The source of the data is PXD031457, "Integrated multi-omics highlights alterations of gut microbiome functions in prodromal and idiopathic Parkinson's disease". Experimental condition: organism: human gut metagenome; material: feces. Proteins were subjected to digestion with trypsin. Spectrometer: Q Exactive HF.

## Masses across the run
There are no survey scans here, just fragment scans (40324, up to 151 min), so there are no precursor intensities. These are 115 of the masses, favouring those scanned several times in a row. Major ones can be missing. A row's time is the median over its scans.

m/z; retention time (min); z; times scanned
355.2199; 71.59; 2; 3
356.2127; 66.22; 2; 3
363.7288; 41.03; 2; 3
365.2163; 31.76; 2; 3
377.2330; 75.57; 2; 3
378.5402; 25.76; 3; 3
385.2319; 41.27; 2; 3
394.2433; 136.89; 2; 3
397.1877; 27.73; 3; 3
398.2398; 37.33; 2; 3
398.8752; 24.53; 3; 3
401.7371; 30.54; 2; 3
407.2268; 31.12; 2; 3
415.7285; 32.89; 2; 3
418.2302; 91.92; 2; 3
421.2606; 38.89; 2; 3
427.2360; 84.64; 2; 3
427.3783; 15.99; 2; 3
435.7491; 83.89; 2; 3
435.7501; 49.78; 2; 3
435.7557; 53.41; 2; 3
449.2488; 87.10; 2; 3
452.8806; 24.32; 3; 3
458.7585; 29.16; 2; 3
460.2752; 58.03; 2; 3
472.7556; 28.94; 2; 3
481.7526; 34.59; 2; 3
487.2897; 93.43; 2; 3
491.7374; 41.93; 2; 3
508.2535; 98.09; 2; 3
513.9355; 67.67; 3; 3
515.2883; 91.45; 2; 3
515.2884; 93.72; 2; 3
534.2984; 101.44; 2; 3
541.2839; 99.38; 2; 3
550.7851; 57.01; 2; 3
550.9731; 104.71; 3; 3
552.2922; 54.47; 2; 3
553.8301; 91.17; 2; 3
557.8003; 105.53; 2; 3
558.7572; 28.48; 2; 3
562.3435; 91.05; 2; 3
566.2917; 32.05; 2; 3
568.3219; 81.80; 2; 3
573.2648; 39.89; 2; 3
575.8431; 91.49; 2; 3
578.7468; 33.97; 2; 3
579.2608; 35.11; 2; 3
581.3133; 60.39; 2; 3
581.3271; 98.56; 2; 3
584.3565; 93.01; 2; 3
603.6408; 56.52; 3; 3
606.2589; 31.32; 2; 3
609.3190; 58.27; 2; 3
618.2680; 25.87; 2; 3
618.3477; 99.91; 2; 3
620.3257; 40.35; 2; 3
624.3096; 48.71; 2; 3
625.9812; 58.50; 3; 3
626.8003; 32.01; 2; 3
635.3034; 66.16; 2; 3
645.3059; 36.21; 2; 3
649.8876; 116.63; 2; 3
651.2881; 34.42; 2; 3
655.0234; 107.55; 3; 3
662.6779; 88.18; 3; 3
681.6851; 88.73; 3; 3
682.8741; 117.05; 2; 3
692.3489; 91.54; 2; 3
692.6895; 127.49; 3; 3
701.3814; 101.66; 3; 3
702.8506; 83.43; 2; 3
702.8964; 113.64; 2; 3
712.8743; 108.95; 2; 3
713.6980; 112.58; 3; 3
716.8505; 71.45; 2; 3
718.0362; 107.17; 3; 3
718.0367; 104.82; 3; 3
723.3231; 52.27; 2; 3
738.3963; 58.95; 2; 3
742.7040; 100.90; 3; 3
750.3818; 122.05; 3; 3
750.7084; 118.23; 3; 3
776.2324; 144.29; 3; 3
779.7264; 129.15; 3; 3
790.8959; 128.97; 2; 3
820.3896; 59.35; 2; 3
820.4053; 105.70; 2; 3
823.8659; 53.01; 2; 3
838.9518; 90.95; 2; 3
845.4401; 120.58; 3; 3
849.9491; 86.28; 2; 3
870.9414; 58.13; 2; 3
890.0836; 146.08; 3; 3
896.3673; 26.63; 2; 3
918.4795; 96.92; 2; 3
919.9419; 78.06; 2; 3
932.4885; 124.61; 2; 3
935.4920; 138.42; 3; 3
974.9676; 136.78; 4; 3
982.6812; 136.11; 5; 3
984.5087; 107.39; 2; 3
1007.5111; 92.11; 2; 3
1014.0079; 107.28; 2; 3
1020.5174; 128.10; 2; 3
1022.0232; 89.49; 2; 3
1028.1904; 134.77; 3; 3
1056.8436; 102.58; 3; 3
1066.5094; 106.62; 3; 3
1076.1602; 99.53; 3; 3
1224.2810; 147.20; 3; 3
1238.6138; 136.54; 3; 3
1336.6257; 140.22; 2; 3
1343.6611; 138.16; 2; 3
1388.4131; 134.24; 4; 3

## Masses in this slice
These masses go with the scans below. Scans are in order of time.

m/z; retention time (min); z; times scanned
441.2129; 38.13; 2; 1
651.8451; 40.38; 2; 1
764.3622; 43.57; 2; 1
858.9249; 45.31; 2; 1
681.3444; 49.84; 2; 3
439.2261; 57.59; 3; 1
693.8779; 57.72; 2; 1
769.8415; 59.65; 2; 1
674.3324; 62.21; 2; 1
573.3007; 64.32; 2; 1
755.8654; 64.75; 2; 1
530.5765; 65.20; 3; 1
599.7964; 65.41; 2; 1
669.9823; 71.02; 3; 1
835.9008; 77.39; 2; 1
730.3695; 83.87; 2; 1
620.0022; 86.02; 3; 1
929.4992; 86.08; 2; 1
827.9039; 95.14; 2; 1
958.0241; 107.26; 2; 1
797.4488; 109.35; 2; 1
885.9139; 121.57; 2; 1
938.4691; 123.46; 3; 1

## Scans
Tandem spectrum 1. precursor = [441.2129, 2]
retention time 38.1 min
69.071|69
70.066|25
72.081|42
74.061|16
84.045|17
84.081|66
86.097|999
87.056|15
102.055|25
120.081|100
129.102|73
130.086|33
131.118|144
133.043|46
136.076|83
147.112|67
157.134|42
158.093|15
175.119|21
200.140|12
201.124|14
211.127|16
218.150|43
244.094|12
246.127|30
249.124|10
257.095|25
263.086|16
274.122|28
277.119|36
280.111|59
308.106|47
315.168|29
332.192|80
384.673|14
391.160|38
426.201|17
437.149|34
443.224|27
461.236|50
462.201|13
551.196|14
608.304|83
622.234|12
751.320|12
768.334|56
Matches:
1) IC[+57.0215]FENAK (99%)
Labelled peaks: imm E-H2O at 84.045, imm K-NH3 at 84.081, imm L/I at 86.097, imm N at 87.056, imm E at 102.055, imm F at 120.081, y1-H2O at 129.102, y1-NH3 at 130.086, imm C(cam) at 133.043, y1 at 147.112, y2-H2O at 200.140, y2-NH3 at 201.124, y2 at 218.150, EN internal at 244.094, a2 at 246.127, FE-CO internal at 249.124, b2 at 274.122, FE internal at 277.119, C[+57.0215]F-CO internal at 280.111, C[+57.0215]F internal at 308.106, y3-NH3 at 315.168, y3 at 332.192, y6++ at 384.673, FEN internal at 391.160, C[+57.0215]FE internal at 437.149, y4-H2O at 443.224, y4 at 461.236, FENA internal at 462.201, C[+57.0215]FEN internal at 551.196, y5 at 608.304, y6 at 768.334

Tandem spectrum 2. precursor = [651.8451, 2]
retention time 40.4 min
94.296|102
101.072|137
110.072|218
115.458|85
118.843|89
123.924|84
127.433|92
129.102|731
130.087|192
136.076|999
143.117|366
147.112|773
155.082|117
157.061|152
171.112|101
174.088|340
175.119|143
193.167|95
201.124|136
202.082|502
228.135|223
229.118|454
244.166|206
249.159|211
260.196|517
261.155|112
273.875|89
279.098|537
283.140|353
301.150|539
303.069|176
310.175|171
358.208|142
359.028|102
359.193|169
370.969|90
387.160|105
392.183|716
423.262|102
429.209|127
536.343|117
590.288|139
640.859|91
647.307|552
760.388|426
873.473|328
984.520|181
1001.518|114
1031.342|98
Matches:
1) NSVQIIGNNTNK via the M+1 peak (99%)
Labelled peaks: imm Q at 101.072, y1-H2O at 129.102, y1-NH3 at 130.087, y1 at 147.112, a2 at 174.088, b2 at 202.082, y2 at 261.155, b3-H2O at 283.140, b3 at 301.150, GNNT internal at 387.160, b4 at 429.209, y5 at 590.288, y6 at 647.307, y7 at 760.388, y8 at 873.473

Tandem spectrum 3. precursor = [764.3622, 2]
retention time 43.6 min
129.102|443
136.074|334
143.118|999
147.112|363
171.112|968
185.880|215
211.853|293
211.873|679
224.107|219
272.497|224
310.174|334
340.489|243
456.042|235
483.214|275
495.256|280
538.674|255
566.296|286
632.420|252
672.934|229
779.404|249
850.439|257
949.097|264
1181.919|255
Matches:
1) AVEETM[+15.9949]ANVAGQYK via the M+1 peak (99%)
Labelled peaks: y1-H2O at 129.102, imm Y at 136.074, a2 at 143.118, y1 at 147.112, b2 at 171.112, y2 at 310.174, y4 at 495.256, y5 at 566.296, y7 at 779.404, y8 at 850.439

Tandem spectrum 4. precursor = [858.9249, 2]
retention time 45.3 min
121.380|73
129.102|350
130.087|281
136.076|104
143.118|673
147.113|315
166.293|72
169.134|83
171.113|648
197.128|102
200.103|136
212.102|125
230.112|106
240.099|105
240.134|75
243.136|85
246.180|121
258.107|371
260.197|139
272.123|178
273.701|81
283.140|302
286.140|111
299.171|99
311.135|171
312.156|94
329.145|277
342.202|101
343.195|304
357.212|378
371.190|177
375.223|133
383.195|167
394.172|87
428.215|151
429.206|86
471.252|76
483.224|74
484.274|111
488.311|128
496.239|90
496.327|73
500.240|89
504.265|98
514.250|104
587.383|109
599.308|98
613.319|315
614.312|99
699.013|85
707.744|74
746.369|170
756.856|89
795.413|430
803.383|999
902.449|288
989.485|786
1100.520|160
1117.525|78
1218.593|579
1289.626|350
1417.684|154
Matches:
1) AVEGAATQSVGNQDEIK (99%)
Labelled peaks: y1-H2O at 129.102, y1-NH3 at 130.087, a2 at 143.118, y1 at 147.113, b2 at 171.113, GAA internal at 200.103, TQ-H2O internal at 212.102, TQ internal at 230.112, EGA-H2O internal at 240.099, EI internal at 243.136, EGA internal at 258.107, y2 at 260.197, VEG internal at 286.140, EGAA internal at 329.145, b5 at 428.215, y4 at 504.265, y5-H2O at 614.312, y6 at 746.369, y7 at 803.383, y8 at 902.449, y9 at 989.485, y10-NH3 at 1100.520, y10 at 1117.525, y11 at 1218.593, y12 at 1289.626, y14 at 1417.684

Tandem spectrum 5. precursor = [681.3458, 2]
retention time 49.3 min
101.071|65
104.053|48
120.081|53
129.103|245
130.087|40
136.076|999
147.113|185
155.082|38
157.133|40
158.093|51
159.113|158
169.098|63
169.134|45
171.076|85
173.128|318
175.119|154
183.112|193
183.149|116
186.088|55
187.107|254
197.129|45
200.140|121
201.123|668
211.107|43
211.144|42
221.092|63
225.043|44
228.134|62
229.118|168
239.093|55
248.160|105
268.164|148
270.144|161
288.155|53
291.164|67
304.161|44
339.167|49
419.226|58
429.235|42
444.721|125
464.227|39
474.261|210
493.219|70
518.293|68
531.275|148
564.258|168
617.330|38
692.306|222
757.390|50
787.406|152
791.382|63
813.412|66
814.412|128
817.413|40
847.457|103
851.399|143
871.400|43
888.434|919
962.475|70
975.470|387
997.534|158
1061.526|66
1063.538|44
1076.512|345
Matches:
1) VSVTSPVQASAC[+57.0215]R (99%)
Labelled peaks: imm Q at 101.071, y1-NH3 at 158.093, a2 at 159.113, b2-H2O at 169.098, y1 at 175.119, b2 at 187.107, b3-H2O at 268.164, SVT-H2O internal at 270.144, SVT internal at 288.155, y8++ at 444.721, b5 at 474.261, y4 at 493.219, y5 at 564.258, y6 at 692.306, y7 at 791.382, y8-NH3 at 871.400, y8 at 888.434, y9 at 975.470, y10 at 1076.512

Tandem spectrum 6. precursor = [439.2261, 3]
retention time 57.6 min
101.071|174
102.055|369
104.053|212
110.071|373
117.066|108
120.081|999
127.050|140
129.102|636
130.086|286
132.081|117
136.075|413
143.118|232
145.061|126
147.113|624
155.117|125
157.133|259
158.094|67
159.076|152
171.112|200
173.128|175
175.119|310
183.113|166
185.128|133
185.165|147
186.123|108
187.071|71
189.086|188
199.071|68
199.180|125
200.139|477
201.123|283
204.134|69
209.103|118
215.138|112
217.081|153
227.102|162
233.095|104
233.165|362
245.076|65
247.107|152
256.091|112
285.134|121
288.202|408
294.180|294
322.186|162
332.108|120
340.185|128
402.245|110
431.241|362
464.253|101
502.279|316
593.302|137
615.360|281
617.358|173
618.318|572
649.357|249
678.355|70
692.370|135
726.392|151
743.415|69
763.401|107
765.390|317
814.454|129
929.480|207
Matches:
1) LGSEDAQLAHFK (99%)
Labelled peaks: imm Q at 101.071, imm E at 102.055, imm H at 110.071, imm F at 120.081, y1-H2O at 129.102, y1-NH3 at 130.086, a2 at 143.118, y1 at 147.113, b2 at 171.112, y2 at 294.180, LAH internal at 322.186, SED internal at 332.108, y3 at 431.241, y4 at 502.279, y5 at 615.360, y6-NH3 at 726.392, y6 at 743.415, y7 at 814.454, y8 at 929.480

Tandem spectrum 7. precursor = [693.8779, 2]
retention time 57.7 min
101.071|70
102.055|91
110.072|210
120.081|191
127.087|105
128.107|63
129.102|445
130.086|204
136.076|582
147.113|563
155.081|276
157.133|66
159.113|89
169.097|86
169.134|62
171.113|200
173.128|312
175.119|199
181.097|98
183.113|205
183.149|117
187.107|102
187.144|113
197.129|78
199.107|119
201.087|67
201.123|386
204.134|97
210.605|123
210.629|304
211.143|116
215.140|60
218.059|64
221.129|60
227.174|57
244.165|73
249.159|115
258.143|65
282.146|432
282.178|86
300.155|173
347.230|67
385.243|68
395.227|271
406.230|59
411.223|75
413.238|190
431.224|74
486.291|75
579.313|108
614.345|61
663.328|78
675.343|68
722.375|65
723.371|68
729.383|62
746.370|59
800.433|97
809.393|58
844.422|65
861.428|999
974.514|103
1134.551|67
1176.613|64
Matches:
1) IPTTLPTGEATTGK (99%)
Labelled peaks: imm E at 102.055, y1-H2O at 129.102, y1-NH3 at 130.086, y1 at 147.113, a2 at 183.149, y2-NH3 at 187.107, y2 at 204.134, b2 at 211.143, PTT-H2O internal at 282.146, PTT internal at 300.155, a4 at 385.243, b4-H2O at 395.227, y4 at 406.230, b4 at 413.238, y9++ at 431.224, y7 at 663.328, y8-H2O at 746.370, y9 at 861.428, y10 at 974.514, y12 at 1176.613

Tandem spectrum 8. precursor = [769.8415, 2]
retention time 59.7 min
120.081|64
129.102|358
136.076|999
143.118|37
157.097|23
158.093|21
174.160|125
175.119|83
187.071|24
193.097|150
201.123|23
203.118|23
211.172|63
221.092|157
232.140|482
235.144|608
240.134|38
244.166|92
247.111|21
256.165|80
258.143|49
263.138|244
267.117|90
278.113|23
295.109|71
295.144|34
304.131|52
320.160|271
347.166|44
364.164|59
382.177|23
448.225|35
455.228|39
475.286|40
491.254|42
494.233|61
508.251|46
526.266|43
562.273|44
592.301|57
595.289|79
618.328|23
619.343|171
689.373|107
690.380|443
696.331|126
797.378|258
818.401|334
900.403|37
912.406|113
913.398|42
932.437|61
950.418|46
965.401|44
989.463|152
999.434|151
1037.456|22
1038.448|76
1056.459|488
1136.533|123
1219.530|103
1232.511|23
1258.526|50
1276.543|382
Matches:
1) VYGYGSDTTTFDGR (99%)
Labelled peaks: imm F at 120.081, imm Y at 136.076, y1-NH3 at 158.093, y1 at 175.119, YG-CO internal at 193.097, YG internal at 221.092, y2 at 232.140, a2 at 235.144, b2 at 263.138, GYG internal at 278.113, b3 at 320.160, y3 at 347.166, y4 at 494.233, y5 at 595.289, y6 at 696.331, y7 at 797.378, y8 at 912.406, y8 iso1 at 913.398, y9 at 999.434, y10-H2O at 1038.448, y10 at 1056.459, y11 at 1219.530, y12-H2O at 1258.526, y12 at 1276.543
Likely also present: VGVM[+15.9949]FGNPETTTGGR, 2+, precursor 769.87. Ions: b2 at 157.097, b3 at 256.165, y5 at 491.254, y6 at 592.301, y8 at 818.401, y9 at 932.437, y10 at 989.463, y11 at 1136.533

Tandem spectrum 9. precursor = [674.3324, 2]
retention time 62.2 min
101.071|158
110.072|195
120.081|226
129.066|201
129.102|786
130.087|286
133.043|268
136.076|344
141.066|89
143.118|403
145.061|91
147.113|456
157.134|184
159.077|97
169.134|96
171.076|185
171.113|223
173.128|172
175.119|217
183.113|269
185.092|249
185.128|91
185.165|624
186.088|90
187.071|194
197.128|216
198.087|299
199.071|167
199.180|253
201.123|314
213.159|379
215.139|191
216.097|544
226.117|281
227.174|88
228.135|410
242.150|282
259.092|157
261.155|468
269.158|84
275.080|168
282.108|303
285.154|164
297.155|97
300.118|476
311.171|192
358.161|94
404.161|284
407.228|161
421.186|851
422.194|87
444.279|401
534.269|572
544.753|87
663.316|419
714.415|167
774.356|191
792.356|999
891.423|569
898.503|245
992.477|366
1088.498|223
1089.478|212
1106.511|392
Matches:
1) AGINTVEELC[+57.0215]NK (99%)
Labelled peaks: a2 at 101.071, b2 at 129.066, y1-H2O at 129.102, y1-NH3 at 130.087, imm C(cam) at 133.043, y1 at 147.113, b3 at 242.150, y2 at 261.155, GIN internal at 285.154, VEE internal at 358.161, y3-NH3 at 404.161, y3 at 421.186, y3 iso1 at 422.194, y4 at 534.269, y9-H2O++ at 544.753, y5 at 663.316, y6-H2O at 774.356, y6 at 792.356, y7 at 891.423, y8 at 992.477, y9-H2O at 1088.498, y9-NH3 at 1089.478, y9 at 1106.511

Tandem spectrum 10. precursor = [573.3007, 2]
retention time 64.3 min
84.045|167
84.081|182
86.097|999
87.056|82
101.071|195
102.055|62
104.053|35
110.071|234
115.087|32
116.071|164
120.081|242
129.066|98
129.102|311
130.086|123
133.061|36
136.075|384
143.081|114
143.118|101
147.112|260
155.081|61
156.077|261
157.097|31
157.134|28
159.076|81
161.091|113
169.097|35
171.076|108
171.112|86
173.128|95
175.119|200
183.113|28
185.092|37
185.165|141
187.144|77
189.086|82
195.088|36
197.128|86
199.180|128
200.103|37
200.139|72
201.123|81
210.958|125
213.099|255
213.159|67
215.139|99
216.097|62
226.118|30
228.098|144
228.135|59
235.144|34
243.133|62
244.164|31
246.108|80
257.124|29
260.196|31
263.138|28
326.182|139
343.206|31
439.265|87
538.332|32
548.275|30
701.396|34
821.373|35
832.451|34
Matches:
1) STGAQYVILGH (99%)
Labelled peaks: imm Q-NH3 at 84.045, imm L/I at 86.097, imm Q at 101.071, imm H at 110.071, GA internal at 129.066, imm Y at 136.075, LG-CO internal at 143.118, y1 at 156.077, TG internal at 159.076, a2 at 161.091, b2-H2O at 171.076, LG internal at 171.112, VI-CO internal at 185.165, b2 at 189.086, y2-H2O at 195.088, AQ internal at 200.103, y2 at 213.099, VI internal at 213.159, b3-H2O at 228.098, YV-CO internal at 235.144, b3 at 246.108, GAQ internal at 257.124, YV internal at 263.138, y3 at 326.182, y4 at 439.265, y5 at 538.332, y6 at 701.396

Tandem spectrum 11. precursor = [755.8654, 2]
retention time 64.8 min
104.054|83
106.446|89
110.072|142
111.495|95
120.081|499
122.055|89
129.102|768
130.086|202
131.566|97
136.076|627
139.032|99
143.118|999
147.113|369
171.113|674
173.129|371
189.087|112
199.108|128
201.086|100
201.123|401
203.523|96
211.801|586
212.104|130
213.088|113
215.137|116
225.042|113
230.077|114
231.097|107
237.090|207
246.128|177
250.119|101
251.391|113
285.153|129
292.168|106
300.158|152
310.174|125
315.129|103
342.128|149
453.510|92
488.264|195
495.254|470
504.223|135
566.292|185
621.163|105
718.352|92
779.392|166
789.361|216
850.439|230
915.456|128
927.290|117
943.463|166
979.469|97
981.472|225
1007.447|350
Matches:
1) AVEETMANVAGQYK (99%)
Labelled peaks: imm M at 104.054, y1-H2O at 129.102, y1-NH3 at 130.086, imm Y at 136.076, a2 at 143.118, y1 at 147.113, b2 at 171.113, ANV internal at 285.153, y2-H2O at 292.168, b3 at 300.158, y2 at 310.174, y4 at 495.254, y5 at 566.292, y7 at 779.392, y8 at 850.439, y9 at 981.472

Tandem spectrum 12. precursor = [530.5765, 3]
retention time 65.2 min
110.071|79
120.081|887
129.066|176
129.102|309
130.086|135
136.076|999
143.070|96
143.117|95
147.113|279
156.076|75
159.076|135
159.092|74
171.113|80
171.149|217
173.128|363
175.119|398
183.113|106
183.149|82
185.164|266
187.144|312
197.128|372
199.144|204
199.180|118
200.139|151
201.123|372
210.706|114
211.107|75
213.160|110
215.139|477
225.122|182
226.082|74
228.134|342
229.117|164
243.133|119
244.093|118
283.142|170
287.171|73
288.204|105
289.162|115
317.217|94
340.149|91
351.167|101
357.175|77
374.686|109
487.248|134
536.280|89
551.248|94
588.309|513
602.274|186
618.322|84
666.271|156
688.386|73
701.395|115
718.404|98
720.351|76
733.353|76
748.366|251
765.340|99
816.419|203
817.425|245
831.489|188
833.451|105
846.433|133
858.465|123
Matches:
1) AGVVEGTFYDAEGM[+15.9949]K (90%)
Labelled peaks: imm F at 120.081, b2 at 129.066, y1-H2O at 129.102, y1-NH3 at 130.086, imm Y at 136.076, y1 at 147.113, a3 at 200.139, b3 at 228.134, y3-CH4SO at 287.171, y3 at 351.167, y5-CH4SO at 487.248, y5 at 551.248, y6-CH4SO at 602.274, y6 at 666.271, y7-CH4SO at 765.340

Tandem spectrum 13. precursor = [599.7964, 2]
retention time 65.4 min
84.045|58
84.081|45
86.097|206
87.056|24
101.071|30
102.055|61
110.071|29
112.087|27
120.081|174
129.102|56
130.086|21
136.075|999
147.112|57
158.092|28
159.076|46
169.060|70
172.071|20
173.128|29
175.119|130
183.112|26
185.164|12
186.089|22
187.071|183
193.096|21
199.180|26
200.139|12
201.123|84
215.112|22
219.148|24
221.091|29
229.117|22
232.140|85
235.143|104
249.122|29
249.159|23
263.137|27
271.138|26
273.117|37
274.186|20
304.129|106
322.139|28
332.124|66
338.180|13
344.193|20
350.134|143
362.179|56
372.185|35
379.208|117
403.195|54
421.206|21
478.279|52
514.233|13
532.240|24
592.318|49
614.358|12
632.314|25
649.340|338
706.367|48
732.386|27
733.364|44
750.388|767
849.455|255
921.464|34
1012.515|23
Matches:
1) EGYVTGNVFGR (99%)
Labelled peaks: imm E-H2O at 84.045, imm N at 87.056, a1 at 102.055, imm R-NH3 at 112.087, imm F at 120.081, imm Y at 136.075, y1-NH3 at 158.092, a2 at 159.076, b2-H2O at 169.060, GN internal at 172.071, VT-CO internal at 173.128, y1 at 175.119, VT-H2O internal at 183.112, b2 at 187.071, GY-CO internal at 193.096, VT internal at 201.123, y2-NH3 at 215.112, GY internal at 221.091, y2 at 232.140, YV-CO internal at 235.143, YV internal at 263.137, GNV internal at 271.138, TGN internal at 273.117, a3 at 322.139, b3-H2O at 332.124, b3 at 350.134, y3-NH3 at 362.179, VTGN internal at 372.185, y3 at 379.208, GYVT internal at 421.206, y4 at 478.279, b5-H2O at 532.240, y5 at 592.318, y6-NH3 at 632.314, y6 at 649.340, y7-NH3 at 733.364, y7 at 750.388, y8 at 849.455, y9 at 1012.515

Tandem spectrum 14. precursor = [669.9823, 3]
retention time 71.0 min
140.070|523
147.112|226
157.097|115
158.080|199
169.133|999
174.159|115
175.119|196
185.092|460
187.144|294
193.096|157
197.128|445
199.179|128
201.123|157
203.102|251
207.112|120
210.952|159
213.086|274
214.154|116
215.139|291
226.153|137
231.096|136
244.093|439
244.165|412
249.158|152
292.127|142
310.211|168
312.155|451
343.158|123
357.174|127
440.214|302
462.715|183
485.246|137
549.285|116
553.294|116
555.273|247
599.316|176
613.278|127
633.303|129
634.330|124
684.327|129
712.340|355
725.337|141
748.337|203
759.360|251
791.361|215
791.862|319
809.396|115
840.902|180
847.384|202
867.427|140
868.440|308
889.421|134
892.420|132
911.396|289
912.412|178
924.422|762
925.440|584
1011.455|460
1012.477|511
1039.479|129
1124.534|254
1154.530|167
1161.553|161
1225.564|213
Matches:
1) ETPVDQIADKYDQM[+15.9949]NPK (99%)
Labelled peaks: y1 at 147.112, a2 at 203.102, b2-H2O at 213.086, y2-H2O at 226.153, b2 at 231.096, y2 at 244.165, PVD internal at 312.155, VDQ internal at 343.158, DQI internal at 357.174, PVDQ internal at 440.214, b10++ at 549.285, PVDQI internal at 553.294, y10++ at 613.278, y5 at 633.303, y6-CH4SO at 684.327, y12-NH3++ at 725.337, y6 at 748.337, y13-CH4SO++ at 759.360, y13++ at 791.361, y13++ iso1 at 791.862, y14++ at 840.902, y7-CH4SO at 847.384, y15++ at 889.421, y7 at 911.396, y7 iso1 at 912.412, y8 at 1039.479, y9 at 1154.530, y10-CH4SO at 1161.553, y10 at 1225.564

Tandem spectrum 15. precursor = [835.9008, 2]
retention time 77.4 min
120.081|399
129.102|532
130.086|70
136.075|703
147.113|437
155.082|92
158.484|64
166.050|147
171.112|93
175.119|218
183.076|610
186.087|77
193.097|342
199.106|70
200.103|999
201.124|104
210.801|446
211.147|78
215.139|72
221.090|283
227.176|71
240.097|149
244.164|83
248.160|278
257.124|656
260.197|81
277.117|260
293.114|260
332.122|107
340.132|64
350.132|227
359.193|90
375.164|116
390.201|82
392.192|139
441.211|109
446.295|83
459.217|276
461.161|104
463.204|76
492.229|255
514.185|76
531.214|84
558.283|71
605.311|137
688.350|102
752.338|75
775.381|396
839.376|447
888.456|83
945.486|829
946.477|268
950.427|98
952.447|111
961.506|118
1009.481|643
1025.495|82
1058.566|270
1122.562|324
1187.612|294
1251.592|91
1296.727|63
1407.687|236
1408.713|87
Matches:
1) AQGYEIGISM[+15.9949]LDETK (99%)
Labelled peaks: y1-H2O at 129.102, y1-NH3 at 130.086, imm Y at 136.075, y1 at 147.113, IG internal at 171.112, b2-NH3 at 183.076, QG internal at 186.087, GY-CO internal at 193.097, b2 at 200.103, IS internal at 201.124, GY internal at 221.090, b3-NH3 at 240.097, y2 at 248.160, b3 at 257.124, YE internal at 293.114, GYE-H2O internal at 332.122, GYE internal at 350.132, y3-H2O at 359.193, y4 at 492.229, b5-H2O at 531.214, y5 at 605.311, y6-CH4SO at 688.350, y6 at 752.338, y7-CH4SO at 775.381, y7 at 839.376, y8-CH4SO at 888.456, y9-CH4SO at 945.486, y9-CH4SO iso1 at 946.477, y8 at 952.447, y9 at 1009.481, y10-CH4SO at 1058.566, y10 at 1122.562, y11-CH4SO at 1187.612, y11 at 1251.592, y13-CH4SO at 1407.687, y13-CH4SO iso1 at 1408.713

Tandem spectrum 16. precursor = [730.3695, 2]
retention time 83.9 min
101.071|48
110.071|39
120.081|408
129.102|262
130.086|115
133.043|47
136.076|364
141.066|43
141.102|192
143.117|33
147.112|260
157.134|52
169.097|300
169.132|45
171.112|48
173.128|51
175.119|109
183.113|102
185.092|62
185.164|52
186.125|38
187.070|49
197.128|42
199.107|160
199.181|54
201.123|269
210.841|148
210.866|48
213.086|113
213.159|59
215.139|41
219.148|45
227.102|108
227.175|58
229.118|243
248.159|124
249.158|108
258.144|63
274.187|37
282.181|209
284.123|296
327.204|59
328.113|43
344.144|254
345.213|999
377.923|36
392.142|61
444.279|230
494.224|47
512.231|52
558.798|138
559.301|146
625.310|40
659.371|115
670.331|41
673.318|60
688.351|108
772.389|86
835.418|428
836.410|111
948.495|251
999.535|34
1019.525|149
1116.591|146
Matches:
1) LDDPALFEDVPTK (99%)
Labelled peaks: imm F at 120.081, y1-H2O at 129.102, y1-NH3 at 130.086, PA-CO internal at 141.102, y1 at 147.112, PA internal at 169.097, VP-CO internal at 169.132, PT-CO internal at 171.112, DP-CO internal at 185.092, VP internal at 197.128, PT internal at 199.107, a2 at 201.123, DP internal at 213.086, b2 at 229.118, y2 at 248.159, PAL internal at 282.181, DPA internal at 284.123, y3-H2O at 327.204, DDP internal at 328.113, b3 at 344.144, y3 at 345.213, FED internal at 392.142, y4 at 444.279, b5-H2O at 494.224, b5 at 512.231, y10++ at 558.798, y5 at 559.301, b6 at 625.310, y6-H2O at 670.331, PALFED internal at 673.318, y6 at 688.351, b7 at 772.389, y7 at 835.418, y7 iso1 at 836.410, y8 at 948.495, y9 at 1019.525, y10 at 1116.591

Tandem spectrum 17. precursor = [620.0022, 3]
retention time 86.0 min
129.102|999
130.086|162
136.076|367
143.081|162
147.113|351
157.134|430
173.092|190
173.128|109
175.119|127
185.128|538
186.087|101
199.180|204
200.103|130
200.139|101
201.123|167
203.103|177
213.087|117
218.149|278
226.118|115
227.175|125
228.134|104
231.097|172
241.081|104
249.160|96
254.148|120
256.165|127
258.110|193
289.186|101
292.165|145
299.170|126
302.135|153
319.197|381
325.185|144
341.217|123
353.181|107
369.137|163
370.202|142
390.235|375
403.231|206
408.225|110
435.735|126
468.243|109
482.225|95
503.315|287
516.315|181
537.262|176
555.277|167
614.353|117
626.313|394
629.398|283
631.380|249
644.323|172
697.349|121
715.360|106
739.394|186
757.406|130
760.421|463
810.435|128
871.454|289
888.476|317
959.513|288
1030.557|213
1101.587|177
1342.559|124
Matches:
1) LAATEASLAAAQEQLATAK (99%)
Labelled peaks: y1-H2O at 129.102, y1-NH3 at 130.086, AA internal at 143.081, y1 at 147.113, a2 at 157.134, AT internal at 173.092, b2 at 185.128, AQ internal at 200.103, y2-H2O at 200.139, y2-NH3 at 201.123, TE-CO internal at 203.103, TE-H2O internal at 213.087, y2 at 218.149, TE internal at 231.097, b3 at 256.165, QE internal at 258.110, ATE internal at 302.135, y3 at 319.197, y4 at 390.235, y8-H2O++ at 435.735, b5-H2O at 468.243, y5 at 503.315, y6-NH3 at 614.353, b7-H2O at 626.313, y6 at 631.380, b7 at 644.323, b8-H2O at 739.394, b8 at 757.406, y7 at 760.421, b9-H2O at 810.435, y8-NH3 at 871.454, y8 at 888.476, y9 at 959.513, y10 at 1030.557, y11 at 1101.587

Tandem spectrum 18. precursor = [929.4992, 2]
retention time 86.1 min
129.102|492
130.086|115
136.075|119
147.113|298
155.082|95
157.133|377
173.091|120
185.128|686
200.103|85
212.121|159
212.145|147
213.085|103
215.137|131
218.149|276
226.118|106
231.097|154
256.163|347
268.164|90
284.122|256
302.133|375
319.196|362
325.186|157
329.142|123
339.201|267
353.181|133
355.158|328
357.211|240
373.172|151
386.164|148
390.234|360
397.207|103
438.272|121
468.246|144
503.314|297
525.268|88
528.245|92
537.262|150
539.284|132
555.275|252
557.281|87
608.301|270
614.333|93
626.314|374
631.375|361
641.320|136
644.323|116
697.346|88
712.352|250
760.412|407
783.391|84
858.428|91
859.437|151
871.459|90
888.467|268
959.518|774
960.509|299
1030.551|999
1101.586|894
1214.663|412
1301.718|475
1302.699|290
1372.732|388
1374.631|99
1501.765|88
The same neutral mass as scan 17, in a different charge state and at about the same time. Recurring here: scan 17's y4, y5, y6, y7, y8, y9, y10 and y11.
Matches:
1) LAATEASLAAAQEQLATAK (99%)
Labelled peaks: y1-H2O at 129.102, y1-NH3 at 130.086, y1 at 147.113, AT-H2O internal at 155.082, a2 at 157.133, AT internal at 173.091, b2 at 185.128, AQ internal at 200.103, TE-H2O internal at 213.085, y2 at 218.149, TE internal at 231.097, b3 at 256.163, ATE-H2O internal at 284.122, ATE internal at 302.133, y3 at 319.196, AQE internal at 329.142, b4-H2O at 339.201, b4 at 357.211, AATE internal at 373.172, QEQ internal at 386.164, y4 at 390.234, b5-H2O at 468.246, y5 at 503.314, b6-H2O at 539.284, b6 at 557.281, b7-H2O at 626.314, y6 at 631.375, b7 at 644.323, y7 at 760.412, y8-NH3 at 871.459, y8 at 888.467, y9 at 959.518, y9 iso1 at 960.509, y10 at 1030.551, y11 at 1101.586, y12 at 1214.663, y13 at 1301.718, y14 at 1372.732, y15 at 1501.765

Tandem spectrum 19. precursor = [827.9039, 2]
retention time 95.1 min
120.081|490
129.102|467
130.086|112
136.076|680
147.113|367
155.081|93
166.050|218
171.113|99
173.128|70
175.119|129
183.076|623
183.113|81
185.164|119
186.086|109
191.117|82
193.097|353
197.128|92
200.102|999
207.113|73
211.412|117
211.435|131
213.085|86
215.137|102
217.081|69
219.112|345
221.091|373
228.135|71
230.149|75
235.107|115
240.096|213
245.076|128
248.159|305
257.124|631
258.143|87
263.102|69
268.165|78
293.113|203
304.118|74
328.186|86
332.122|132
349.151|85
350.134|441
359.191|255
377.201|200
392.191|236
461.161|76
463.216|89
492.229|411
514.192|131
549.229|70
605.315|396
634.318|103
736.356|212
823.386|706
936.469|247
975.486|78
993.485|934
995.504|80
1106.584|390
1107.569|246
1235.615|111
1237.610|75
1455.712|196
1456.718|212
Compared with scan 15, this peptide measures about 15.99 Da lighter. Shared peaks include scan 15's b2, b3, y1, y2, y4 and y5. Shifted by that mass: scan 15's y6 to 736.356, y7 to 823.386, y8 to 936.469, y9 to 993.485, y10 to 1106.584.
Matches:
1) AQGYEIGISMLDETK (99%)
Labelled peaks: y1-H2O at 129.102, y1-NH3 at 130.086, imm Y at 136.076, y1 at 147.113, IG internal at 171.113, b2-NH3 at 183.076, QG internal at 186.086, GY-CO internal at 193.097, b2 at 200.102, DE-CO internal at 217.081, GY internal at 221.091, y2-H2O at 230.149, b3-NH3 at 240.096, DE internal at 245.076, y2 at 248.159, b3 at 257.124, GIS internal at 258.143, YE internal at 293.113, GYE-H2O internal at 332.122, QGY internal at 349.151, GYE internal at 350.134, y3-H2O at 359.191, y3 at 377.201, GYEI internal at 463.216, y4 at 492.229, b5 at 549.229, y5 at 605.315, y6 at 736.356, y7 at 823.386, y8 at 936.469, y9-H2O at 975.486, y9 at 993.485, y10 at 1106.584, y10 iso1 at 1107.569, y11 at 1235.615, y13 at 1455.712, y13 iso1 at 1456.718

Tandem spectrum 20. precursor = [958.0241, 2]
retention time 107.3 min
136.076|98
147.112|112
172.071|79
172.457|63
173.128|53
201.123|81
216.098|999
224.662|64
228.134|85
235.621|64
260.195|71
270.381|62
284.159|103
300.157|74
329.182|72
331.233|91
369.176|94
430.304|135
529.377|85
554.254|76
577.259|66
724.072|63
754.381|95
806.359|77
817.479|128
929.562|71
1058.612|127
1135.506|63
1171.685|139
Matches:
1) TNIDATQLELADTVVAIK (99%)
Labelled peaks: y1 at 147.112, TV-CO internal at 173.128, TV internal at 201.123, b2 at 216.098, NI internal at 228.134, y2 at 260.195, IDA internal at 300.157, b3 at 329.182, y3 at 331.233, y4 at 430.304, y5 at 529.377, y9 at 929.562, y10 at 1058.612, y11 at 1171.685

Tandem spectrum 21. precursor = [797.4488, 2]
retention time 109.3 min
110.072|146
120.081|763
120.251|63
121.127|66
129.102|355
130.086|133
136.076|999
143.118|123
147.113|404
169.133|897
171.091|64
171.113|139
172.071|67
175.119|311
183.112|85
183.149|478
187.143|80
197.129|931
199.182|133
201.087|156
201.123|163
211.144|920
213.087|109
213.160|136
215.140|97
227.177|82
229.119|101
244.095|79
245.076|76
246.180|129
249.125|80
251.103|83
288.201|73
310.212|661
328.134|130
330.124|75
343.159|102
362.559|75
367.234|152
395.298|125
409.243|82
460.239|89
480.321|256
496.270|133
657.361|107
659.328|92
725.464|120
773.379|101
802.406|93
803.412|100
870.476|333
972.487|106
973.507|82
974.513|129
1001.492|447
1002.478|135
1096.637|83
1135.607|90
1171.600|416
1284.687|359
Matches:
1) IPVLGIVENYSYVK (99%)
Labelled peaks: y1-H2O at 129.102, y1-NH3 at 130.086, imm Y at 136.076, LG-CO internal at 143.118, y1 at 147.113, PV-CO internal at 169.133, LG internal at 171.113, a2 at 183.149, PV internal at 197.129, VE-CO internal at 201.123, b2 at 211.144, VL internal at 213.160, VE internal at 229.119, EN internal at 244.095, y2 at 246.180, YS internal at 251.103, b3 at 310.212, VEN internal at 343.159, PVLG internal at 367.234, y3 at 409.243, b5 at 480.321, y4 at 496.270, y6 at 773.379, y8 at 1001.492, y10 at 1171.600, y11 at 1284.687

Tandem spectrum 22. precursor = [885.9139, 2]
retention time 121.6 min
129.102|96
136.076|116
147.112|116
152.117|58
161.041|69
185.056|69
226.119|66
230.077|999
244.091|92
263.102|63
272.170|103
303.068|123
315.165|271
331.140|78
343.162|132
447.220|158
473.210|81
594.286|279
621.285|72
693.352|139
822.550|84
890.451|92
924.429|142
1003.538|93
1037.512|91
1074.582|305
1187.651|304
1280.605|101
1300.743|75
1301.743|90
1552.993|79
Matches:
1) DNIFDQIC[+57.0215]AVFDQGK via the M+1 peak (99%)
Labelled peaks: y1-H2O at 129.102, y1 at 147.112, b2 at 230.077, DQ internal at 244.091, FD internal at 263.102, a3 at 315.165, C[+57.0215]AV internal at 331.140, b3 at 343.162, y4 at 447.220, b4-NH3 at 473.210, y5 at 594.286, y6 at 693.352, y8 at 924.429, y9 at 1037.512, y11 at 1280.605

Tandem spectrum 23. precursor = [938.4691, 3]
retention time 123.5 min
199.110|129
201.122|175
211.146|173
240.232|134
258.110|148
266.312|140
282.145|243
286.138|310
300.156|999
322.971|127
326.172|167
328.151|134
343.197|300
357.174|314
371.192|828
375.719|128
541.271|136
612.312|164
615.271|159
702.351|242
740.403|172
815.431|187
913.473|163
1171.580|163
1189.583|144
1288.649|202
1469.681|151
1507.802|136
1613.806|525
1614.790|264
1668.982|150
Matches:
1) AIDAVPTTWENPLDVFESTLAHEQK via the M+2 peak (90%)
Labelled peaks: PT internal at 199.110, PL internal at 211.146, EQ internal at 258.110, b3-H2O at 282.145, DAV internal at 286.138, b3 at 300.156, PLD internal at 326.172, a4 at 343.197, b4 at 371.192, y4 at 541.271, y5 at 612.312, PTTWE internal at 615.271, y12++ at 702.351, y8 at 913.473, y20++ at 1171.580, y10 at 1189.583, y11 at 1288.649, y14 at 1613.806, y14 iso1 at 1614.790

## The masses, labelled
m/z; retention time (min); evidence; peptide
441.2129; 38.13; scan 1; IC[+57.0215]FENAK
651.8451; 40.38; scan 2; NSVQIIGNNTNK via the M+1 peak
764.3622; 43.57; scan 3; AVEETM[+15.9949]ANVAGQYK via the M+1 peak
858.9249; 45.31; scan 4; AVEGAATQSVGNQDEIK
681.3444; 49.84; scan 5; VSVTSPVQASAC[+57.0215]R
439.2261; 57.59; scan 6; LGSEDAQLAHFK
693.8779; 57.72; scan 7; IPTTLPTGEATTGK
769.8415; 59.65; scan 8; VYGYGSDTTTFDGR
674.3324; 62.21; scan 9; AGINTVEELC[+57.0215]NK
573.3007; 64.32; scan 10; STGAQYVILGH
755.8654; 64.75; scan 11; AVEETMANVAGQYK
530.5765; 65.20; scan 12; AGVVEGTFYDAEGM[+15.9949]K
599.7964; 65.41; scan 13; EGYVTGNVFGR
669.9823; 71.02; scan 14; ETPVDQIADKYDQM[+15.9949]NPK
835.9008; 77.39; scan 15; AQGYEIGISM[+15.9949]LDETK
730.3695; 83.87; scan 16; LDDPALFEDVPTK
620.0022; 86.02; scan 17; LAATEASLAAAQEQLATAK
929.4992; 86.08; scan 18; LAATEASLAAAQEQLATAK
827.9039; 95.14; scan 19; AQGYEIGISMLDETK
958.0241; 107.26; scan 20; TNIDATQLELADTVVAIK
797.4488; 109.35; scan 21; IPVLGIVENYSYVK
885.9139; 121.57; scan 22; DNIFDQIC[+57.0215]AVFDQGK via the M+1 peak
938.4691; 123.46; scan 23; AIDAVPTTWENPLDVFESTLAHEQK via the M+2 peak